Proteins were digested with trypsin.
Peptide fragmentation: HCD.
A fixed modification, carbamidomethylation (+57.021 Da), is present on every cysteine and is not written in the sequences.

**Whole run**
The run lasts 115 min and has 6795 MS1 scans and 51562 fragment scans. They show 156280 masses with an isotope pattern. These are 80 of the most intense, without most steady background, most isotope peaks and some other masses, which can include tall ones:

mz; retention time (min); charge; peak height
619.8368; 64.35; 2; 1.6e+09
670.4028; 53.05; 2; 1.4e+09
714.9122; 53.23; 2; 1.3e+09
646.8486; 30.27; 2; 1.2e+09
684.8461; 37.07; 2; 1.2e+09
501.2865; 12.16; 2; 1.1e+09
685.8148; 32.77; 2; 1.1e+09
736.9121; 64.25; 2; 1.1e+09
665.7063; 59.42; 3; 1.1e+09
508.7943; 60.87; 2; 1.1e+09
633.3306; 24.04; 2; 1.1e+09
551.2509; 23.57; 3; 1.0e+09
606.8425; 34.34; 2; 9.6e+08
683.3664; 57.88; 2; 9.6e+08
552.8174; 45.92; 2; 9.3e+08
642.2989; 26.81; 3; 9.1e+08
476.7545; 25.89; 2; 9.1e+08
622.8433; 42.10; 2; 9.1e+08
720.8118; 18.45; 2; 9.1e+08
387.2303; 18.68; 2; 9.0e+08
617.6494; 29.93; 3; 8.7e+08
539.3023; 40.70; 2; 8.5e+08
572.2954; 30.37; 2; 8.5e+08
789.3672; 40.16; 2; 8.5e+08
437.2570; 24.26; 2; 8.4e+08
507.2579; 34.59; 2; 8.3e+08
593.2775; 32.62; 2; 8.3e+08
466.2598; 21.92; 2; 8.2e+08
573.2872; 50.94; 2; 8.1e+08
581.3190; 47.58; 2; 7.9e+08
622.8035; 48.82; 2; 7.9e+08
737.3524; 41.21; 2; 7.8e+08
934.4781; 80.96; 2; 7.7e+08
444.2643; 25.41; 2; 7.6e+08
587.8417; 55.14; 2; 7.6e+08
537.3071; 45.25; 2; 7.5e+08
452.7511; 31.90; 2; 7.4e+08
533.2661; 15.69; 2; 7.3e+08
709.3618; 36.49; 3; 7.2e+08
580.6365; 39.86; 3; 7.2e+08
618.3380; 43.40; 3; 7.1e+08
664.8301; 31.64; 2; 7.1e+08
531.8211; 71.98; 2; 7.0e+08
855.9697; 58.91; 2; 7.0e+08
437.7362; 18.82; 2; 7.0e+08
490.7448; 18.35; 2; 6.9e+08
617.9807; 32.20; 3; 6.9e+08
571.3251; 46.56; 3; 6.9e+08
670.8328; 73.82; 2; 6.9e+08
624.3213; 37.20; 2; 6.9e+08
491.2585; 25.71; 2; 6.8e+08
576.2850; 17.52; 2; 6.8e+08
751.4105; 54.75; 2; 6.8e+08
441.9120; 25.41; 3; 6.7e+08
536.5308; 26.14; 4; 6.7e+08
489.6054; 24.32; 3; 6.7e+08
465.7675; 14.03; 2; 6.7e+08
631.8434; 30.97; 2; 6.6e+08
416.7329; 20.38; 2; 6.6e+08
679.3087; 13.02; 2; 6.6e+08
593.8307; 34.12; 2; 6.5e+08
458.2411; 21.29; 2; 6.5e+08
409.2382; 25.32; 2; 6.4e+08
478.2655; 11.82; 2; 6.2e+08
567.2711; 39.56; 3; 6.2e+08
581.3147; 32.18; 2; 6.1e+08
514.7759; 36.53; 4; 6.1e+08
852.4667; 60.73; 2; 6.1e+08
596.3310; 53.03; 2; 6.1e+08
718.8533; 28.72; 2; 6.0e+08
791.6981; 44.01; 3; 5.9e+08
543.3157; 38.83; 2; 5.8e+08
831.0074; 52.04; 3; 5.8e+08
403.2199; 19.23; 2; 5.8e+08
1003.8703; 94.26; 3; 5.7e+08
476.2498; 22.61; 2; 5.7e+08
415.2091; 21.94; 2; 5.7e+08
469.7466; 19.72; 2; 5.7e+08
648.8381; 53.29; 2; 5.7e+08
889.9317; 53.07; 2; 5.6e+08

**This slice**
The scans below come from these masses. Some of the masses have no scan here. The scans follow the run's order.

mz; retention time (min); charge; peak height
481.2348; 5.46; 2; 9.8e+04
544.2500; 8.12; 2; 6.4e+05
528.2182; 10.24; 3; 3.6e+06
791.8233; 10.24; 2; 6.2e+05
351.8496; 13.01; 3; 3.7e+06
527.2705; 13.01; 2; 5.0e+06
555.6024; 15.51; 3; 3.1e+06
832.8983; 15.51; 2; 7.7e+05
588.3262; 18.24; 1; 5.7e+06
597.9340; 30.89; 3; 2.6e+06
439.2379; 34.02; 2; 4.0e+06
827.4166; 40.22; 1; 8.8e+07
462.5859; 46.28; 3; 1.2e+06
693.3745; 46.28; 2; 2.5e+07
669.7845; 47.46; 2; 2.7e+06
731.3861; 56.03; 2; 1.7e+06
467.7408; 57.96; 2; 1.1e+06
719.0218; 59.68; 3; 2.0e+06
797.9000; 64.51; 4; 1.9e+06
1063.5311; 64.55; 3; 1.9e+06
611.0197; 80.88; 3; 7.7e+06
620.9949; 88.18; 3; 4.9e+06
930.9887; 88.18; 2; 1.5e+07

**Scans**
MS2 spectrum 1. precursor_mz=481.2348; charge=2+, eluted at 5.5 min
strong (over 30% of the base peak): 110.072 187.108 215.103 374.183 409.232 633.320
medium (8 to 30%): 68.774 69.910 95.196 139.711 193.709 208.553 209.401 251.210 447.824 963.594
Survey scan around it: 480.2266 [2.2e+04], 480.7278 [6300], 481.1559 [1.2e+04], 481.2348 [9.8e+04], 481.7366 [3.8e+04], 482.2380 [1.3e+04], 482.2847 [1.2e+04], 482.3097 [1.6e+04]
Ion assignments: 110.072 Imm-H; 187.108 a2; 215.103 b2; 374.183 y6^2; 409.232 y3; 633.320 y5
Possible peptides:
#1 DVNSHPHR, probable

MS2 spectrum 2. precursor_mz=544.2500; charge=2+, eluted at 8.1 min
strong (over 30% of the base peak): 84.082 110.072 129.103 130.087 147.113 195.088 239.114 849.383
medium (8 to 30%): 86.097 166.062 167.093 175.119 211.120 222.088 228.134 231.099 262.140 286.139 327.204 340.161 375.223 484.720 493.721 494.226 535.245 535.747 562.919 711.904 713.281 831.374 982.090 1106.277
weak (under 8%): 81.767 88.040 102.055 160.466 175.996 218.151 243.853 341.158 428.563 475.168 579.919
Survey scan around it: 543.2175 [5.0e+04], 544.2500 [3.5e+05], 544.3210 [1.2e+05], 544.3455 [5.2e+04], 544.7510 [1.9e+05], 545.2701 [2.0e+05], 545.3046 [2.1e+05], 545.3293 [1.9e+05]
Ion assignments: 84.082 Imm-K-NH3; 86.097 Imm-L/I; 88.040 Imm-D; 102.055 Imm-E; 110.072 Imm-H; 129.103 y1-H2O; 130.087 y1-NH3; 147.113 y1; 211.120 a2; 231.099 TE internal; 239.114 b2; 262.140 y2; 340.161 b3; 375.223 y3; 475.168 TEED internal; 484.720 y8-H2O^2; 493.721 y8^2; 535.245 prec-H2O^2; 535.747 prec-H2O^2+i; 831.374 y7-H2O; 849.383 y7
Possible peptides:
#1 THTEEDLDK, confident

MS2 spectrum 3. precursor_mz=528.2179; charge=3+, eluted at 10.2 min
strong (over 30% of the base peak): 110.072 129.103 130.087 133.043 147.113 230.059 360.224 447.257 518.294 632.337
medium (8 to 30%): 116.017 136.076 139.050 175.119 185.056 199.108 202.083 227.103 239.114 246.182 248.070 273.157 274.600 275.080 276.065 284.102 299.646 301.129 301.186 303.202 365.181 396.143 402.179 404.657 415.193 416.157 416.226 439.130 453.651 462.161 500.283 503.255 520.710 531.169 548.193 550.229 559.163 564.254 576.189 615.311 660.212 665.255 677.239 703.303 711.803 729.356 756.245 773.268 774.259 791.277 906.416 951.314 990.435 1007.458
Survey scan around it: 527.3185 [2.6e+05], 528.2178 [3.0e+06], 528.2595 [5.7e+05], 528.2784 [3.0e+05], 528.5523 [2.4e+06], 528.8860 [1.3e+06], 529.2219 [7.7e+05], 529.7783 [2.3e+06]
Ion assignments: 110.072 Imm-H; 129.103 y1-H2O; 130.087 y1-NH3; 133.043 a1; 136.076 Imm-Y; 147.113 y1; 202.083 SGG internal; 239.114 HT internal; 246.182 y2; 248.070 a2; 275.080 NC internal; 276.065 b2; 301.129 YH internal; 303.202 y3; 360.224 y4; 396.143 b6^2; 402.179 YHT internal; 416.157 DYH internal; 439.130 b3; 447.257 y5; 500.283 y6-H2O; 518.294 y6; 548.193 a4; 564.254 y11-NH3^2; 576.189 b4; 615.311 y7-NH3; 632.337 y7; 677.239 b5; 711.803 y13^2; 773.268 b6-H2O; 774.259 b6-NH3; 791.277 b6; 906.416 y9; 951.314 b7; 990.435 y10-NH3; 1007.458 y10
Possible peptides:
#1 CDYHTNCNASGGVK, confident

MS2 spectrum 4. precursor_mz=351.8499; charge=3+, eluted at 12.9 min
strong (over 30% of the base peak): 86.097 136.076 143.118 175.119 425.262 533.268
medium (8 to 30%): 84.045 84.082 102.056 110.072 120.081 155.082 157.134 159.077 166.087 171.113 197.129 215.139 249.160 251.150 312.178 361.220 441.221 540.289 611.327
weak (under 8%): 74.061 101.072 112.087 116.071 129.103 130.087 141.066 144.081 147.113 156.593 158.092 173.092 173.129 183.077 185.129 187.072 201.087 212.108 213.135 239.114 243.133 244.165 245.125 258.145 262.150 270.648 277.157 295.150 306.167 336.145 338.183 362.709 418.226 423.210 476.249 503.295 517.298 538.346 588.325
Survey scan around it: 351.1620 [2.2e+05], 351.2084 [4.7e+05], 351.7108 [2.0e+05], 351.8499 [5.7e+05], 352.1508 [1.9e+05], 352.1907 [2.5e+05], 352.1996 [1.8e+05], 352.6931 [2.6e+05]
Ion assignments: 84.045 Imm-E-H2O; 86.097 Imm-L/I; 102.056 a1; 110.072 Imm-H; 112.087 Imm-R-NH3; 156.593 y2^2; 158.092 y1-NH3; 173.092 a2; 175.119 y1; 183.077 b2-H2O; 201.087 b2; 212.108 y3-H2O^2; 270.648 y4^2; 295.150 y2-NH3; 306.167 y5^2; 312.178 y2; 362.709 y6^2; 418.226 y7-H2O^2; 423.210 y3-H2O; 441.221 y3; 540.289 y4; 611.327 y5
Possible peptides:
#1 EAELAVEHR, confident

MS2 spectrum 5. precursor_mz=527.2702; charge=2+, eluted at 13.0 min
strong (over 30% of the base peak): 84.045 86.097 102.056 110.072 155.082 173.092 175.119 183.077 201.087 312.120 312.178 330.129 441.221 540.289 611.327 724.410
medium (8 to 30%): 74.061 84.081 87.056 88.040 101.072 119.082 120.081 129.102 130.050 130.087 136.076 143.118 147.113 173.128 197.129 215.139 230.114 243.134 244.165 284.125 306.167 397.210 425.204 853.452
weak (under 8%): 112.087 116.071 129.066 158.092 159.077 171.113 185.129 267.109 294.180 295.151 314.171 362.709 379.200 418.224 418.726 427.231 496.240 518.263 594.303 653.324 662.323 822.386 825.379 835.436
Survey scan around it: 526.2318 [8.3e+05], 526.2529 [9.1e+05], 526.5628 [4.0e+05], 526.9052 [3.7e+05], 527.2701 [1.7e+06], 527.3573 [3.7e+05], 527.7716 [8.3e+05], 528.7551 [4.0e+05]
The same neutral mass as scan 4, in a different charge state and at about the same time. Shared peaks include scan 4's b2, y1, y2, y3, y4, y5, y5^2 and y6^2.
Ion assignments: 84.045 Imm-E-H2O; 86.097 Imm-L/I; 102.056 a1; 110.072 Imm-H; 112.087 Imm-R-NH3; 143.118 AV-CO internal; 158.092 y1-NH3; 171.113 AV internal; 173.092 a2; 175.119 y1; 183.077 b2-H2O; 185.129 LA internal; 201.087 b2; 215.139 EL-CO internal; 243.134 EL internal; 267.109 EH internal; 295.151 y2-NH3; 306.167 y5^2; 312.120 b3-H2O; 312.178 y2; 314.171 AEL internal; 330.129 b3; 362.709 y6^2; 418.224 y7-H2O^2; 418.726 y7-H2O^2+i; 425.204 b4-H2O; 427.231 y7^2; 441.221 y3; 496.240 b5-H2O; 518.263 prec-H2O^2; 540.289 y4; 594.303 y5-NH3; 611.327 y5; 724.410 y6; 835.436 y7-H2O; 853.452 y7
Possible peptides:
#1 EAELAVEHR, confident

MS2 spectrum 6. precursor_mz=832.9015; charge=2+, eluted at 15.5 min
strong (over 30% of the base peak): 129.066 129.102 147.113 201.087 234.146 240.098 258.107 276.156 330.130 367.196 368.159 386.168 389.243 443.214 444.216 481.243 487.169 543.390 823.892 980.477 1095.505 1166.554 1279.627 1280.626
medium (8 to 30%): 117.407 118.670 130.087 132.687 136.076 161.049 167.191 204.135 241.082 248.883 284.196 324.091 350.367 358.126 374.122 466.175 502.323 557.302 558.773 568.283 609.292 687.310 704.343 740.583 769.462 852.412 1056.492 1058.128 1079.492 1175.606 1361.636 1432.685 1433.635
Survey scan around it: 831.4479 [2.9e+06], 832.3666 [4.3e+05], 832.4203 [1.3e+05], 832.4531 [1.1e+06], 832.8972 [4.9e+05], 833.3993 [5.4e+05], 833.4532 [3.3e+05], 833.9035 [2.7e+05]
Ion assignments: 129.102 y1-H2O; 130.087 y1-NH3; 136.076 Imm-Y; 147.113 y1; 234.146 y2; 240.098 b2-H2O; 241.082 b2-NH3; 258.107 b2; 368.159 b3-H2O; 386.168 b3; 481.243 b4-H2O; 568.283 b10-H2O^2; 609.292 y5; 704.343 y12^2; 823.892 prec-H2O^2; 852.412 y7; 980.477 y8; 1056.492 b9; 1095.505 y9; 1166.554 y10; 1279.627 y11; 1280.626 y11+i
Possible peptides:
#1 EQQLADQSRPYDSK, confident

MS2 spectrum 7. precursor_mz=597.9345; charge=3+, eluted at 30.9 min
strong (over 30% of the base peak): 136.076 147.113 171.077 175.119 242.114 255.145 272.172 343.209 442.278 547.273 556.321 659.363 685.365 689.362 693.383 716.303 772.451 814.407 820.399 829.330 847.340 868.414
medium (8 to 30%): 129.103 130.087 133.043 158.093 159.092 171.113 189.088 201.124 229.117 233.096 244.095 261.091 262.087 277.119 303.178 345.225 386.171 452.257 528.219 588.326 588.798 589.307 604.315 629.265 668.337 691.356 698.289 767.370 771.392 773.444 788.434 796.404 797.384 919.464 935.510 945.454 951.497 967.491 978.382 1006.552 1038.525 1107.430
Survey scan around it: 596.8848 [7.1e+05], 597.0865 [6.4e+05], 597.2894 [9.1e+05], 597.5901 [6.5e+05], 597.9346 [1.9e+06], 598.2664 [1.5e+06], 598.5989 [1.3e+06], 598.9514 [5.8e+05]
Ion assignments: 158.093 y1-NH3; 171.077 TS-H2O internal; 171.113 VA internal; 175.119 y1; 189.088 TS internal; 233.096 ME-CO internal; 244.095 EN internal; 255.145 y2-NH3; 261.091 ME internal; 272.172 y2; 343.209 y3; 442.278 y4; 528.219 b5; 556.321 y5; 629.265 b6; 668.337 y6-NH3; 685.365 y6; 698.289 b7-H2O; 716.303 b7; 796.404 y7-H2O; 797.384 y7-NH3; 814.407 y7; 829.330 b8-H2O; 847.340 b8; 945.454 y8; 978.382 b9; 1107.430 b10
Possible peptides:
#1 FGGHETSMMEENVAPR, confident

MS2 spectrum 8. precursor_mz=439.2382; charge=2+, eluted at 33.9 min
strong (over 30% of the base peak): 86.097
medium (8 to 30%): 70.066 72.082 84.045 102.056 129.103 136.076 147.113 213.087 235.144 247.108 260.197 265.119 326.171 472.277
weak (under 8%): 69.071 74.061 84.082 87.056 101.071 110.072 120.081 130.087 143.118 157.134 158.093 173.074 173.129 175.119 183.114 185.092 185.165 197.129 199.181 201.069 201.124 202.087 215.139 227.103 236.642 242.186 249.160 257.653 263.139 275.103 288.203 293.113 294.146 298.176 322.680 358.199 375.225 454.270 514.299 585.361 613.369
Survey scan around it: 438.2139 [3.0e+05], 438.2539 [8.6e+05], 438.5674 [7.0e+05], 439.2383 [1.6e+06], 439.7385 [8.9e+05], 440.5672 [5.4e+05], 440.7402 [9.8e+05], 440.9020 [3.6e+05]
Ion assignments: 70.066 Imm-P; 84.045 Imm-E-H2O; 84.082 Imm-K-NH3; 86.097 Imm-L/I; 102.056 a1; 129.103 y1-H2O; 130.087 y1-NH3; 136.076 Imm-Y; 147.113 y1; 185.092 PD-CO internal; 213.087 PD internal; 236.642 y4^2; 242.186 y2-H2O; 260.197 y2; 265.119 a2; 275.103 b2-H2O; 293.113 b2; 326.171 LPD internal; 358.199 y3-NH3; 375.225 y3; 454.270 y4-H2O; 472.277 y4; 585.361 y5
Possible peptides:
#1 EYLPDIK, confident

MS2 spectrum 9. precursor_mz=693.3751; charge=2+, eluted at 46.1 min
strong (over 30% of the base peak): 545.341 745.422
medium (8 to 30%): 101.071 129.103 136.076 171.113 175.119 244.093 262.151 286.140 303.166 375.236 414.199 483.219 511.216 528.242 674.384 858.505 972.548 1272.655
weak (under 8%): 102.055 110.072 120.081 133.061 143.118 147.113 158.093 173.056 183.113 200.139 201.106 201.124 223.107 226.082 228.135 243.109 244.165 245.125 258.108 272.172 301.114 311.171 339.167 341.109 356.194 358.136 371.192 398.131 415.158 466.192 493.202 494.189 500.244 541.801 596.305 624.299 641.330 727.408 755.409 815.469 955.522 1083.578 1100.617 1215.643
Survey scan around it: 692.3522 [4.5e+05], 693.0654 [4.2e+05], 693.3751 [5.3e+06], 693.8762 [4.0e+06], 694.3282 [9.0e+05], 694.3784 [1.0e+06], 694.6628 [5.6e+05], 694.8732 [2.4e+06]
Ion assignments: 101.071 Imm-Q; 102.055 Imm-E; 143.118 a2; 158.093 y1-NH3; 171.113 b2; 173.056 GD internal; 175.119 y1; 183.113 IS-H2O internal; 200.139 NI-CO internal; 201.124 IS internal; 228.135 NI internal; 243.109 QN internal; 244.093 DQ internal; 245.125 y2-NH3; 258.108 AEG internal; 262.151 y2; 286.140 b3; 301.114 GDQ internal; 356.194 QNI internal; 358.136 DQN internal; 371.192 IAEG internal; 375.236 y3; 414.199 b4; 415.158 GDQN internal; 500.244 a5; 511.216 b5-NH3; 528.242 b5; 541.801 y10-H2O^2; 545.341 y5; 624.299 b6-NH3; 641.330 b6; 674.384 y6; 727.408 y7-H2O; 745.422 y7; 858.505 y8; 955.522 y9-NH3; 972.548 y9; 1083.578 y10-NH3; 1100.617 y10; 1215.643 y11; 1272.655 y12
Possible peptides:
#1 IGDQNIAEGLISR, confident

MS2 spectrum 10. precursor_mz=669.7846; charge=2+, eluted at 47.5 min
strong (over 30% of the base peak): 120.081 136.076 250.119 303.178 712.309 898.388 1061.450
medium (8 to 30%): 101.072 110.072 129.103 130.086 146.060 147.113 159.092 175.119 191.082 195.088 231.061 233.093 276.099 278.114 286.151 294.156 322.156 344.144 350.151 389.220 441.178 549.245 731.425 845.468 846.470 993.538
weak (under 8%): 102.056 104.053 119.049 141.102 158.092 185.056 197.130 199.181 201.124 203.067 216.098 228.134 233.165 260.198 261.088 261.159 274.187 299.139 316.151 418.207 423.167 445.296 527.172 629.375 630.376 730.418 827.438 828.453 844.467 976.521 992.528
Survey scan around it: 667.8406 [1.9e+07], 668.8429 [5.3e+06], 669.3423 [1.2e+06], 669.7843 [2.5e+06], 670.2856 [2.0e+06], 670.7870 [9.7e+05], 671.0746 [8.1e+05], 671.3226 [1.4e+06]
Ion assignments: 101.072 Imm-Q; 104.053 Imm-M; 136.076 Imm-Y; 158.092 y1-NH3; 159.092 Imm-W; 175.119 y1; 250.119 a2; 261.088 b2-NH3; 278.114 b2; 286.151 y2-NH3; 303.178 y2; 322.156 YW-CO internal; 350.151 YW internal; 418.207 y3; 423.167 b3-H2O; 441.178 b3; 549.245 y4; 712.309 y5; 898.388 y6; 1061.450 y7
Possible peptides:
#1 NYYWYMDQR, confident

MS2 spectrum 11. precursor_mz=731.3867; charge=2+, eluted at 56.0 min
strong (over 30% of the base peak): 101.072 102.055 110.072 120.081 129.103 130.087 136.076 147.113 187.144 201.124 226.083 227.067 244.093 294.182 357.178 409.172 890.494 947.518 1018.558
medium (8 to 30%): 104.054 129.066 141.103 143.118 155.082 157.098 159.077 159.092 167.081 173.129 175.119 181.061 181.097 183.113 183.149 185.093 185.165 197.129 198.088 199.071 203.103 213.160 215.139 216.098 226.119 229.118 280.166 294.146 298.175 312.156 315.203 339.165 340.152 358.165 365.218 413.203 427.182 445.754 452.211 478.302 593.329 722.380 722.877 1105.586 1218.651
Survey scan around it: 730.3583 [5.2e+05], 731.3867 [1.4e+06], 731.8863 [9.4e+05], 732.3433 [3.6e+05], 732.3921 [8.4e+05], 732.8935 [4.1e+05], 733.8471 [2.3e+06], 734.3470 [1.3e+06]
Ion assignments: 101.072 a1; 120.081 Imm-F; 129.066 AG internal; 129.103 y1-H2O; 130.087 y1-NH3; 147.113 y1; 155.082 GP internal; 157.098 PS-CO internal; 159.077 SA internal; 167.081 PS-H2O internal; 173.129 LS-CO internal; 183.113 LS-H2O internal; 185.093 PS internal; 201.124 LS internal; 216.098 a2; 226.083 b2-H2O; 226.119 AGP internal; 227.067 b2-NH3; 229.118 DL internal; 244.093 b2; 280.166 PSL-H2O internal; 294.182 y2; 298.175 PSL internal; 339.165 b3-H2O; 340.152 b3-NH3; 357.178 b3; 365.218 y3; 413.203 PSLD internal; 427.182 b4-NH3; 445.754 y8^2; 478.302 y4; 593.329 y5; 722.380 prec-H2O^2; 722.877 prec-NH3^2; 890.494 y8; 947.518 y9; 1018.558 y10; 1105.586 y11
Possible peptides:
#1 QDLSAGPSLDLAFK, confident

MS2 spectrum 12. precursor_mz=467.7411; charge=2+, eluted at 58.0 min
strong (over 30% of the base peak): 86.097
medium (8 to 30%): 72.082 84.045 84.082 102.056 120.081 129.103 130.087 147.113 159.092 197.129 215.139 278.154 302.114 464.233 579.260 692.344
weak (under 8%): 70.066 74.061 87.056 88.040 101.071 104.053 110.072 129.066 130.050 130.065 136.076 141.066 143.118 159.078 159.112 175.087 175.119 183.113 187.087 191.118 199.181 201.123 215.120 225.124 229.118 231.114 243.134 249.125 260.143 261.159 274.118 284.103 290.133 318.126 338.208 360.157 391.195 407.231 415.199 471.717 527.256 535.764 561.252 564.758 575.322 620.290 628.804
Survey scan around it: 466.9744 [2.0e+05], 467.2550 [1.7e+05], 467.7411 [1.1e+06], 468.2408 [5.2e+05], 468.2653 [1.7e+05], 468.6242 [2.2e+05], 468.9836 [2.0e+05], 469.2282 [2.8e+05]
Ion assignments: 84.045 Imm-E-H2O; 84.082 Imm-K-NH3; 86.097 Imm-L/I; 88.040 Imm-D; 102.056 a1; 104.053 Imm-M; 129.103 y1-H2O; 130.087 y1-NH3; 147.113 y1; 159.092 Imm-W; 201.123 LD-CO internal; 215.139 a2; 225.124 b2-H2O; 229.118 LD internal; 243.134 b2; 260.143 y2-H2O; 274.118 DW-CO internal; 278.154 y2; 290.133 y4^2; 302.114 DW internal; 318.126 WM internal; 338.208 b3-H2O; 415.199 LDW internal; 464.233 y3; 561.252 y4-H2O; 579.260 y4; 692.344 y5
Possible peptides:
#1 ELLDWMK, confident

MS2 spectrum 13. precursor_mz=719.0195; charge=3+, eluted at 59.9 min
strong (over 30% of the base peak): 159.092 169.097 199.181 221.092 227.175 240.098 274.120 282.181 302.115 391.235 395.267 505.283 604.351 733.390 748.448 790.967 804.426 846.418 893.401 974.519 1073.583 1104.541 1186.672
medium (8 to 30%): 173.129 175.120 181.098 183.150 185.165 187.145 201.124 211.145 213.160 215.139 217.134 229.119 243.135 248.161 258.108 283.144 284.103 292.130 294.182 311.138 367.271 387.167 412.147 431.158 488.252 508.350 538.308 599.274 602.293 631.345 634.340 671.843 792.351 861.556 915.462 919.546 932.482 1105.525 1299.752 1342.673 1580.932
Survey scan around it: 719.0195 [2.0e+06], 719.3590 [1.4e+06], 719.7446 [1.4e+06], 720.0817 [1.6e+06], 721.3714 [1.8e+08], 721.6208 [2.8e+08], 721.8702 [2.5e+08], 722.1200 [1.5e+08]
Ion assignments: 199.181 a2; 227.175 b2; 294.182 y2; 391.235 y3; 488.252 y4-NH3; 505.283 y4; 604.351 y5; 631.345 b5; 733.390 y6; 804.426 y7; 915.462 y8-NH3; 932.482 y8; 1104.541 y10
Possible peptides:
#1 LIEQFYQ[Deamidated]QGDQAEVNPFK, possible
#2 LIEQFYQQ[Deamidated]GDQAEVNPFK, unlikely
#3 LIEQFYQQGDQAEVNPFK as its M+1 isotope, unlikely

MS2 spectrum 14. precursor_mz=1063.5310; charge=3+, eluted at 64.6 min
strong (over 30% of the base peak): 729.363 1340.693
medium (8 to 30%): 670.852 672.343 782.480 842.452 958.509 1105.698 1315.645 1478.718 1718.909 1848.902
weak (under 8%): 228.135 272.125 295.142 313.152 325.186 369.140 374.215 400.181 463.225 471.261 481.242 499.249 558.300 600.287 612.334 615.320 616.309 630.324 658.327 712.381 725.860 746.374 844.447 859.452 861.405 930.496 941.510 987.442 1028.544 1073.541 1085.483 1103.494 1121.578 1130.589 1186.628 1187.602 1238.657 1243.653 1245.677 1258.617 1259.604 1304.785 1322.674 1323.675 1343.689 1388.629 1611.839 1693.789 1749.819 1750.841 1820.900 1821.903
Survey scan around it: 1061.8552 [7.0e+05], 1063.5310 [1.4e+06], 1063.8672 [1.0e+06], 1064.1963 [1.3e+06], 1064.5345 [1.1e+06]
Ion assignments: 228.135 IN internal; 272.125 VDG internal; 313.152 PGGT internal; 374.215 y3; 400.181 PGGTS internal; 471.261 y10^2; 499.249 PGGTSV internal; 558.300 y5; 615.320 y6; 658.327 b13^2; 670.852 y15^2; 672.343 y7; 712.381 b6; 729.363 y8; 842.452 y9; 859.452 b7; 941.510 y10; 958.509 b8; 1028.544 y11; 1073.541 b9; 1186.628 y13; 1187.602 b11; 1243.653 y14; 1258.617 b12; 1315.645 b13; 1322.674 y15-H2O; 1323.675 y15-NH3; 1340.693 y15; 1478.718 b14; 1611.839 y18; 1749.819 b17; 1820.900 a18; 1821.903 a18+i; 1848.902 b18
Possible peptides:
#1 VINFHTFVDGGAGYVDGVPGGTSVIGGGPSAQR, confident

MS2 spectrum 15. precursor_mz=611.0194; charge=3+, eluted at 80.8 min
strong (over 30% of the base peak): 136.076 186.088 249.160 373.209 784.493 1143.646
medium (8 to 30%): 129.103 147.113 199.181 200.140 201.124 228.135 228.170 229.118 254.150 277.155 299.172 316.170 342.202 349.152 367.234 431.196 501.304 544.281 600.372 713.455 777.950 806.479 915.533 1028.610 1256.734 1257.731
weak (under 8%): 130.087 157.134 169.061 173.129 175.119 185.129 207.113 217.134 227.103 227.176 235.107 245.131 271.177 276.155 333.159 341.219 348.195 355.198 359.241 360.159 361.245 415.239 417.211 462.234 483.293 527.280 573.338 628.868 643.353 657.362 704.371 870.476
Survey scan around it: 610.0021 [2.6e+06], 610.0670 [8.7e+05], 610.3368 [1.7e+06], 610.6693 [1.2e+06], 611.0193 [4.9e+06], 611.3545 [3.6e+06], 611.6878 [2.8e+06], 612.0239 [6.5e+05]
Ion assignments: 129.103 y1-H2O; 130.087 y1-NH3; 136.076 Imm-Y; 147.113 y1; 157.134 AI-CO internal; 185.129 AI internal; 186.088 AN internal; 199.181 LL-CO internal; 200.140 NL-CO internal; 201.124 LD-CO internal; 207.113 YA-CO internal; 227.103 PE internal; 227.176 LL internal; 228.135 NL internal; 228.170 VK internal; 229.118 LD internal; 235.107 YA internal; 245.131 LM internal; 249.160 a2; 276.155 y2; 277.155 b2; 299.172 ANL internal; 316.170 LMA internal; 341.219 NLL internal; 342.202 LLD internal; 348.195 b3; 349.152 YAN internal; 355.198 y3-H2O; 360.159 DLM internal; 373.209 y3; 415.239 MAIV internal; 431.196 DLMA internal; 462.234 b4; 483.293 y4-H2O; 501.304 y4; 600.372 y5; 628.868 y11^2; 713.455 y6; 777.950 y14^2; 784.493 y7; 915.533 y8; 1028.610 y9; 1143.646 y10; 1256.734 y11; 1257.731 y11+i
Possible peptides:
#1 LYANLLDLMAIVKPEK, confident

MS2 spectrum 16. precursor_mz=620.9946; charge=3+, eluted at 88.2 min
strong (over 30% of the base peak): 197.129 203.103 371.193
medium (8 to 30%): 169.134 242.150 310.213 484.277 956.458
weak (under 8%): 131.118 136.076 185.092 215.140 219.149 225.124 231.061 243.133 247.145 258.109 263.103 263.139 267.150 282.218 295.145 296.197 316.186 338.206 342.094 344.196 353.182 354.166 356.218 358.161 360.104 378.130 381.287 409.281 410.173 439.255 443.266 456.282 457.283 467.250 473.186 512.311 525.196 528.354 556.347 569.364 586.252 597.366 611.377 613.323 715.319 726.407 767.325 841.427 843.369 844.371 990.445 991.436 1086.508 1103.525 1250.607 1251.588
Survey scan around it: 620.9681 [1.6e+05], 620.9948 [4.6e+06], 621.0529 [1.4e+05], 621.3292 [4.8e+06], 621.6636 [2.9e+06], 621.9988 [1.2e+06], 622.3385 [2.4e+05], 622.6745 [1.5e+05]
Ion assignments: 169.134 VP-CO internal; 185.092 y2-H2O; 197.129 VP internal; 203.103 y2; 215.140 EI-CO internal; 219.149 FV-CO internal; 225.124 b2-NH3; 231.061 DD internal; 242.150 b2; 243.133 EI internal; 247.145 FV internal; 258.109 QE internal; 263.103 DF internal; 267.150 FF-CO internal; 295.145 FF internal; 296.197 VPV internal; 310.213 PVI internal; 316.186 y3; 338.206 EIL-H2O internal; 342.094 EDD-H2O internal; 344.196 FVP internal; 353.182 b3-H2O; 354.166 b3-NH3; 356.218 EIL internal; 358.161 LED internal; 360.104 EDD internal; 371.193 b3; 378.130 DDF internal; 409.281 VPVI internal; 410.173 DFF internal; 443.266 FVPV internal; 456.282 a4; 467.250 b4-NH3; 473.186 LEDD internal; 484.277 b4; 512.311 y5; 525.196 DDFF internal; 569.364 a5; 597.366 b5; 611.377 y6; 726.407 b6; 841.427 b7; 956.458 b8; 1086.508 b9-NH3; 1103.525 b9; 1250.607 b10
Possible peptides:
#1 IQEILEDDFFVPVIPS, confident

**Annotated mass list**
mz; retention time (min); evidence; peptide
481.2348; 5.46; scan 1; DVNSHPHR
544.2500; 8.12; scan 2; THTEEDLDK
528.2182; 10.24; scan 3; CDYHTNCNASGGVK
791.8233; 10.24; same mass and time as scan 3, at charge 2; CDYHTNCNASGGVK
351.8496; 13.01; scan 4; EAELAVEHR
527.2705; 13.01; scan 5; EAELAVEHR
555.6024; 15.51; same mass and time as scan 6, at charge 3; EQQLADQSRPYDSK
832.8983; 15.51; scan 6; EQQLADQSRPYDSK
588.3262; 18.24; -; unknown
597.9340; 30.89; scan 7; FGGHETSMMEENVAPR
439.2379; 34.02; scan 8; EYLPDIK
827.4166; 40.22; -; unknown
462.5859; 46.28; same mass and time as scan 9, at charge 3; IGDQNIAEGLISR
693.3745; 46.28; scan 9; IGDQNIAEGLISR
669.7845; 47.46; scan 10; NYYWYMDQR
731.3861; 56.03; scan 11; QDLSAGPSLDLAFK
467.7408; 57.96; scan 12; ELLDWMK
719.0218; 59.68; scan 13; LIEQFYQ[Deamidated]QGDQAEVNPFK (modification uncertain)
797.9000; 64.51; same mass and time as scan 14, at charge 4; VINFHTFVDGGAGYVDGVPGGTSVIGGGPSAQR
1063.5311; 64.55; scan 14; VINFHTFVDGGAGYVDGVPGGTSVIGGGPSAQR
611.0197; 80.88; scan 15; LYANLLDLMAIVKPEK
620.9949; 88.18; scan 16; IQEILEDDFFVPVIPS
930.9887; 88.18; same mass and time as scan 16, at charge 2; IQEILEDDFFVPVIPS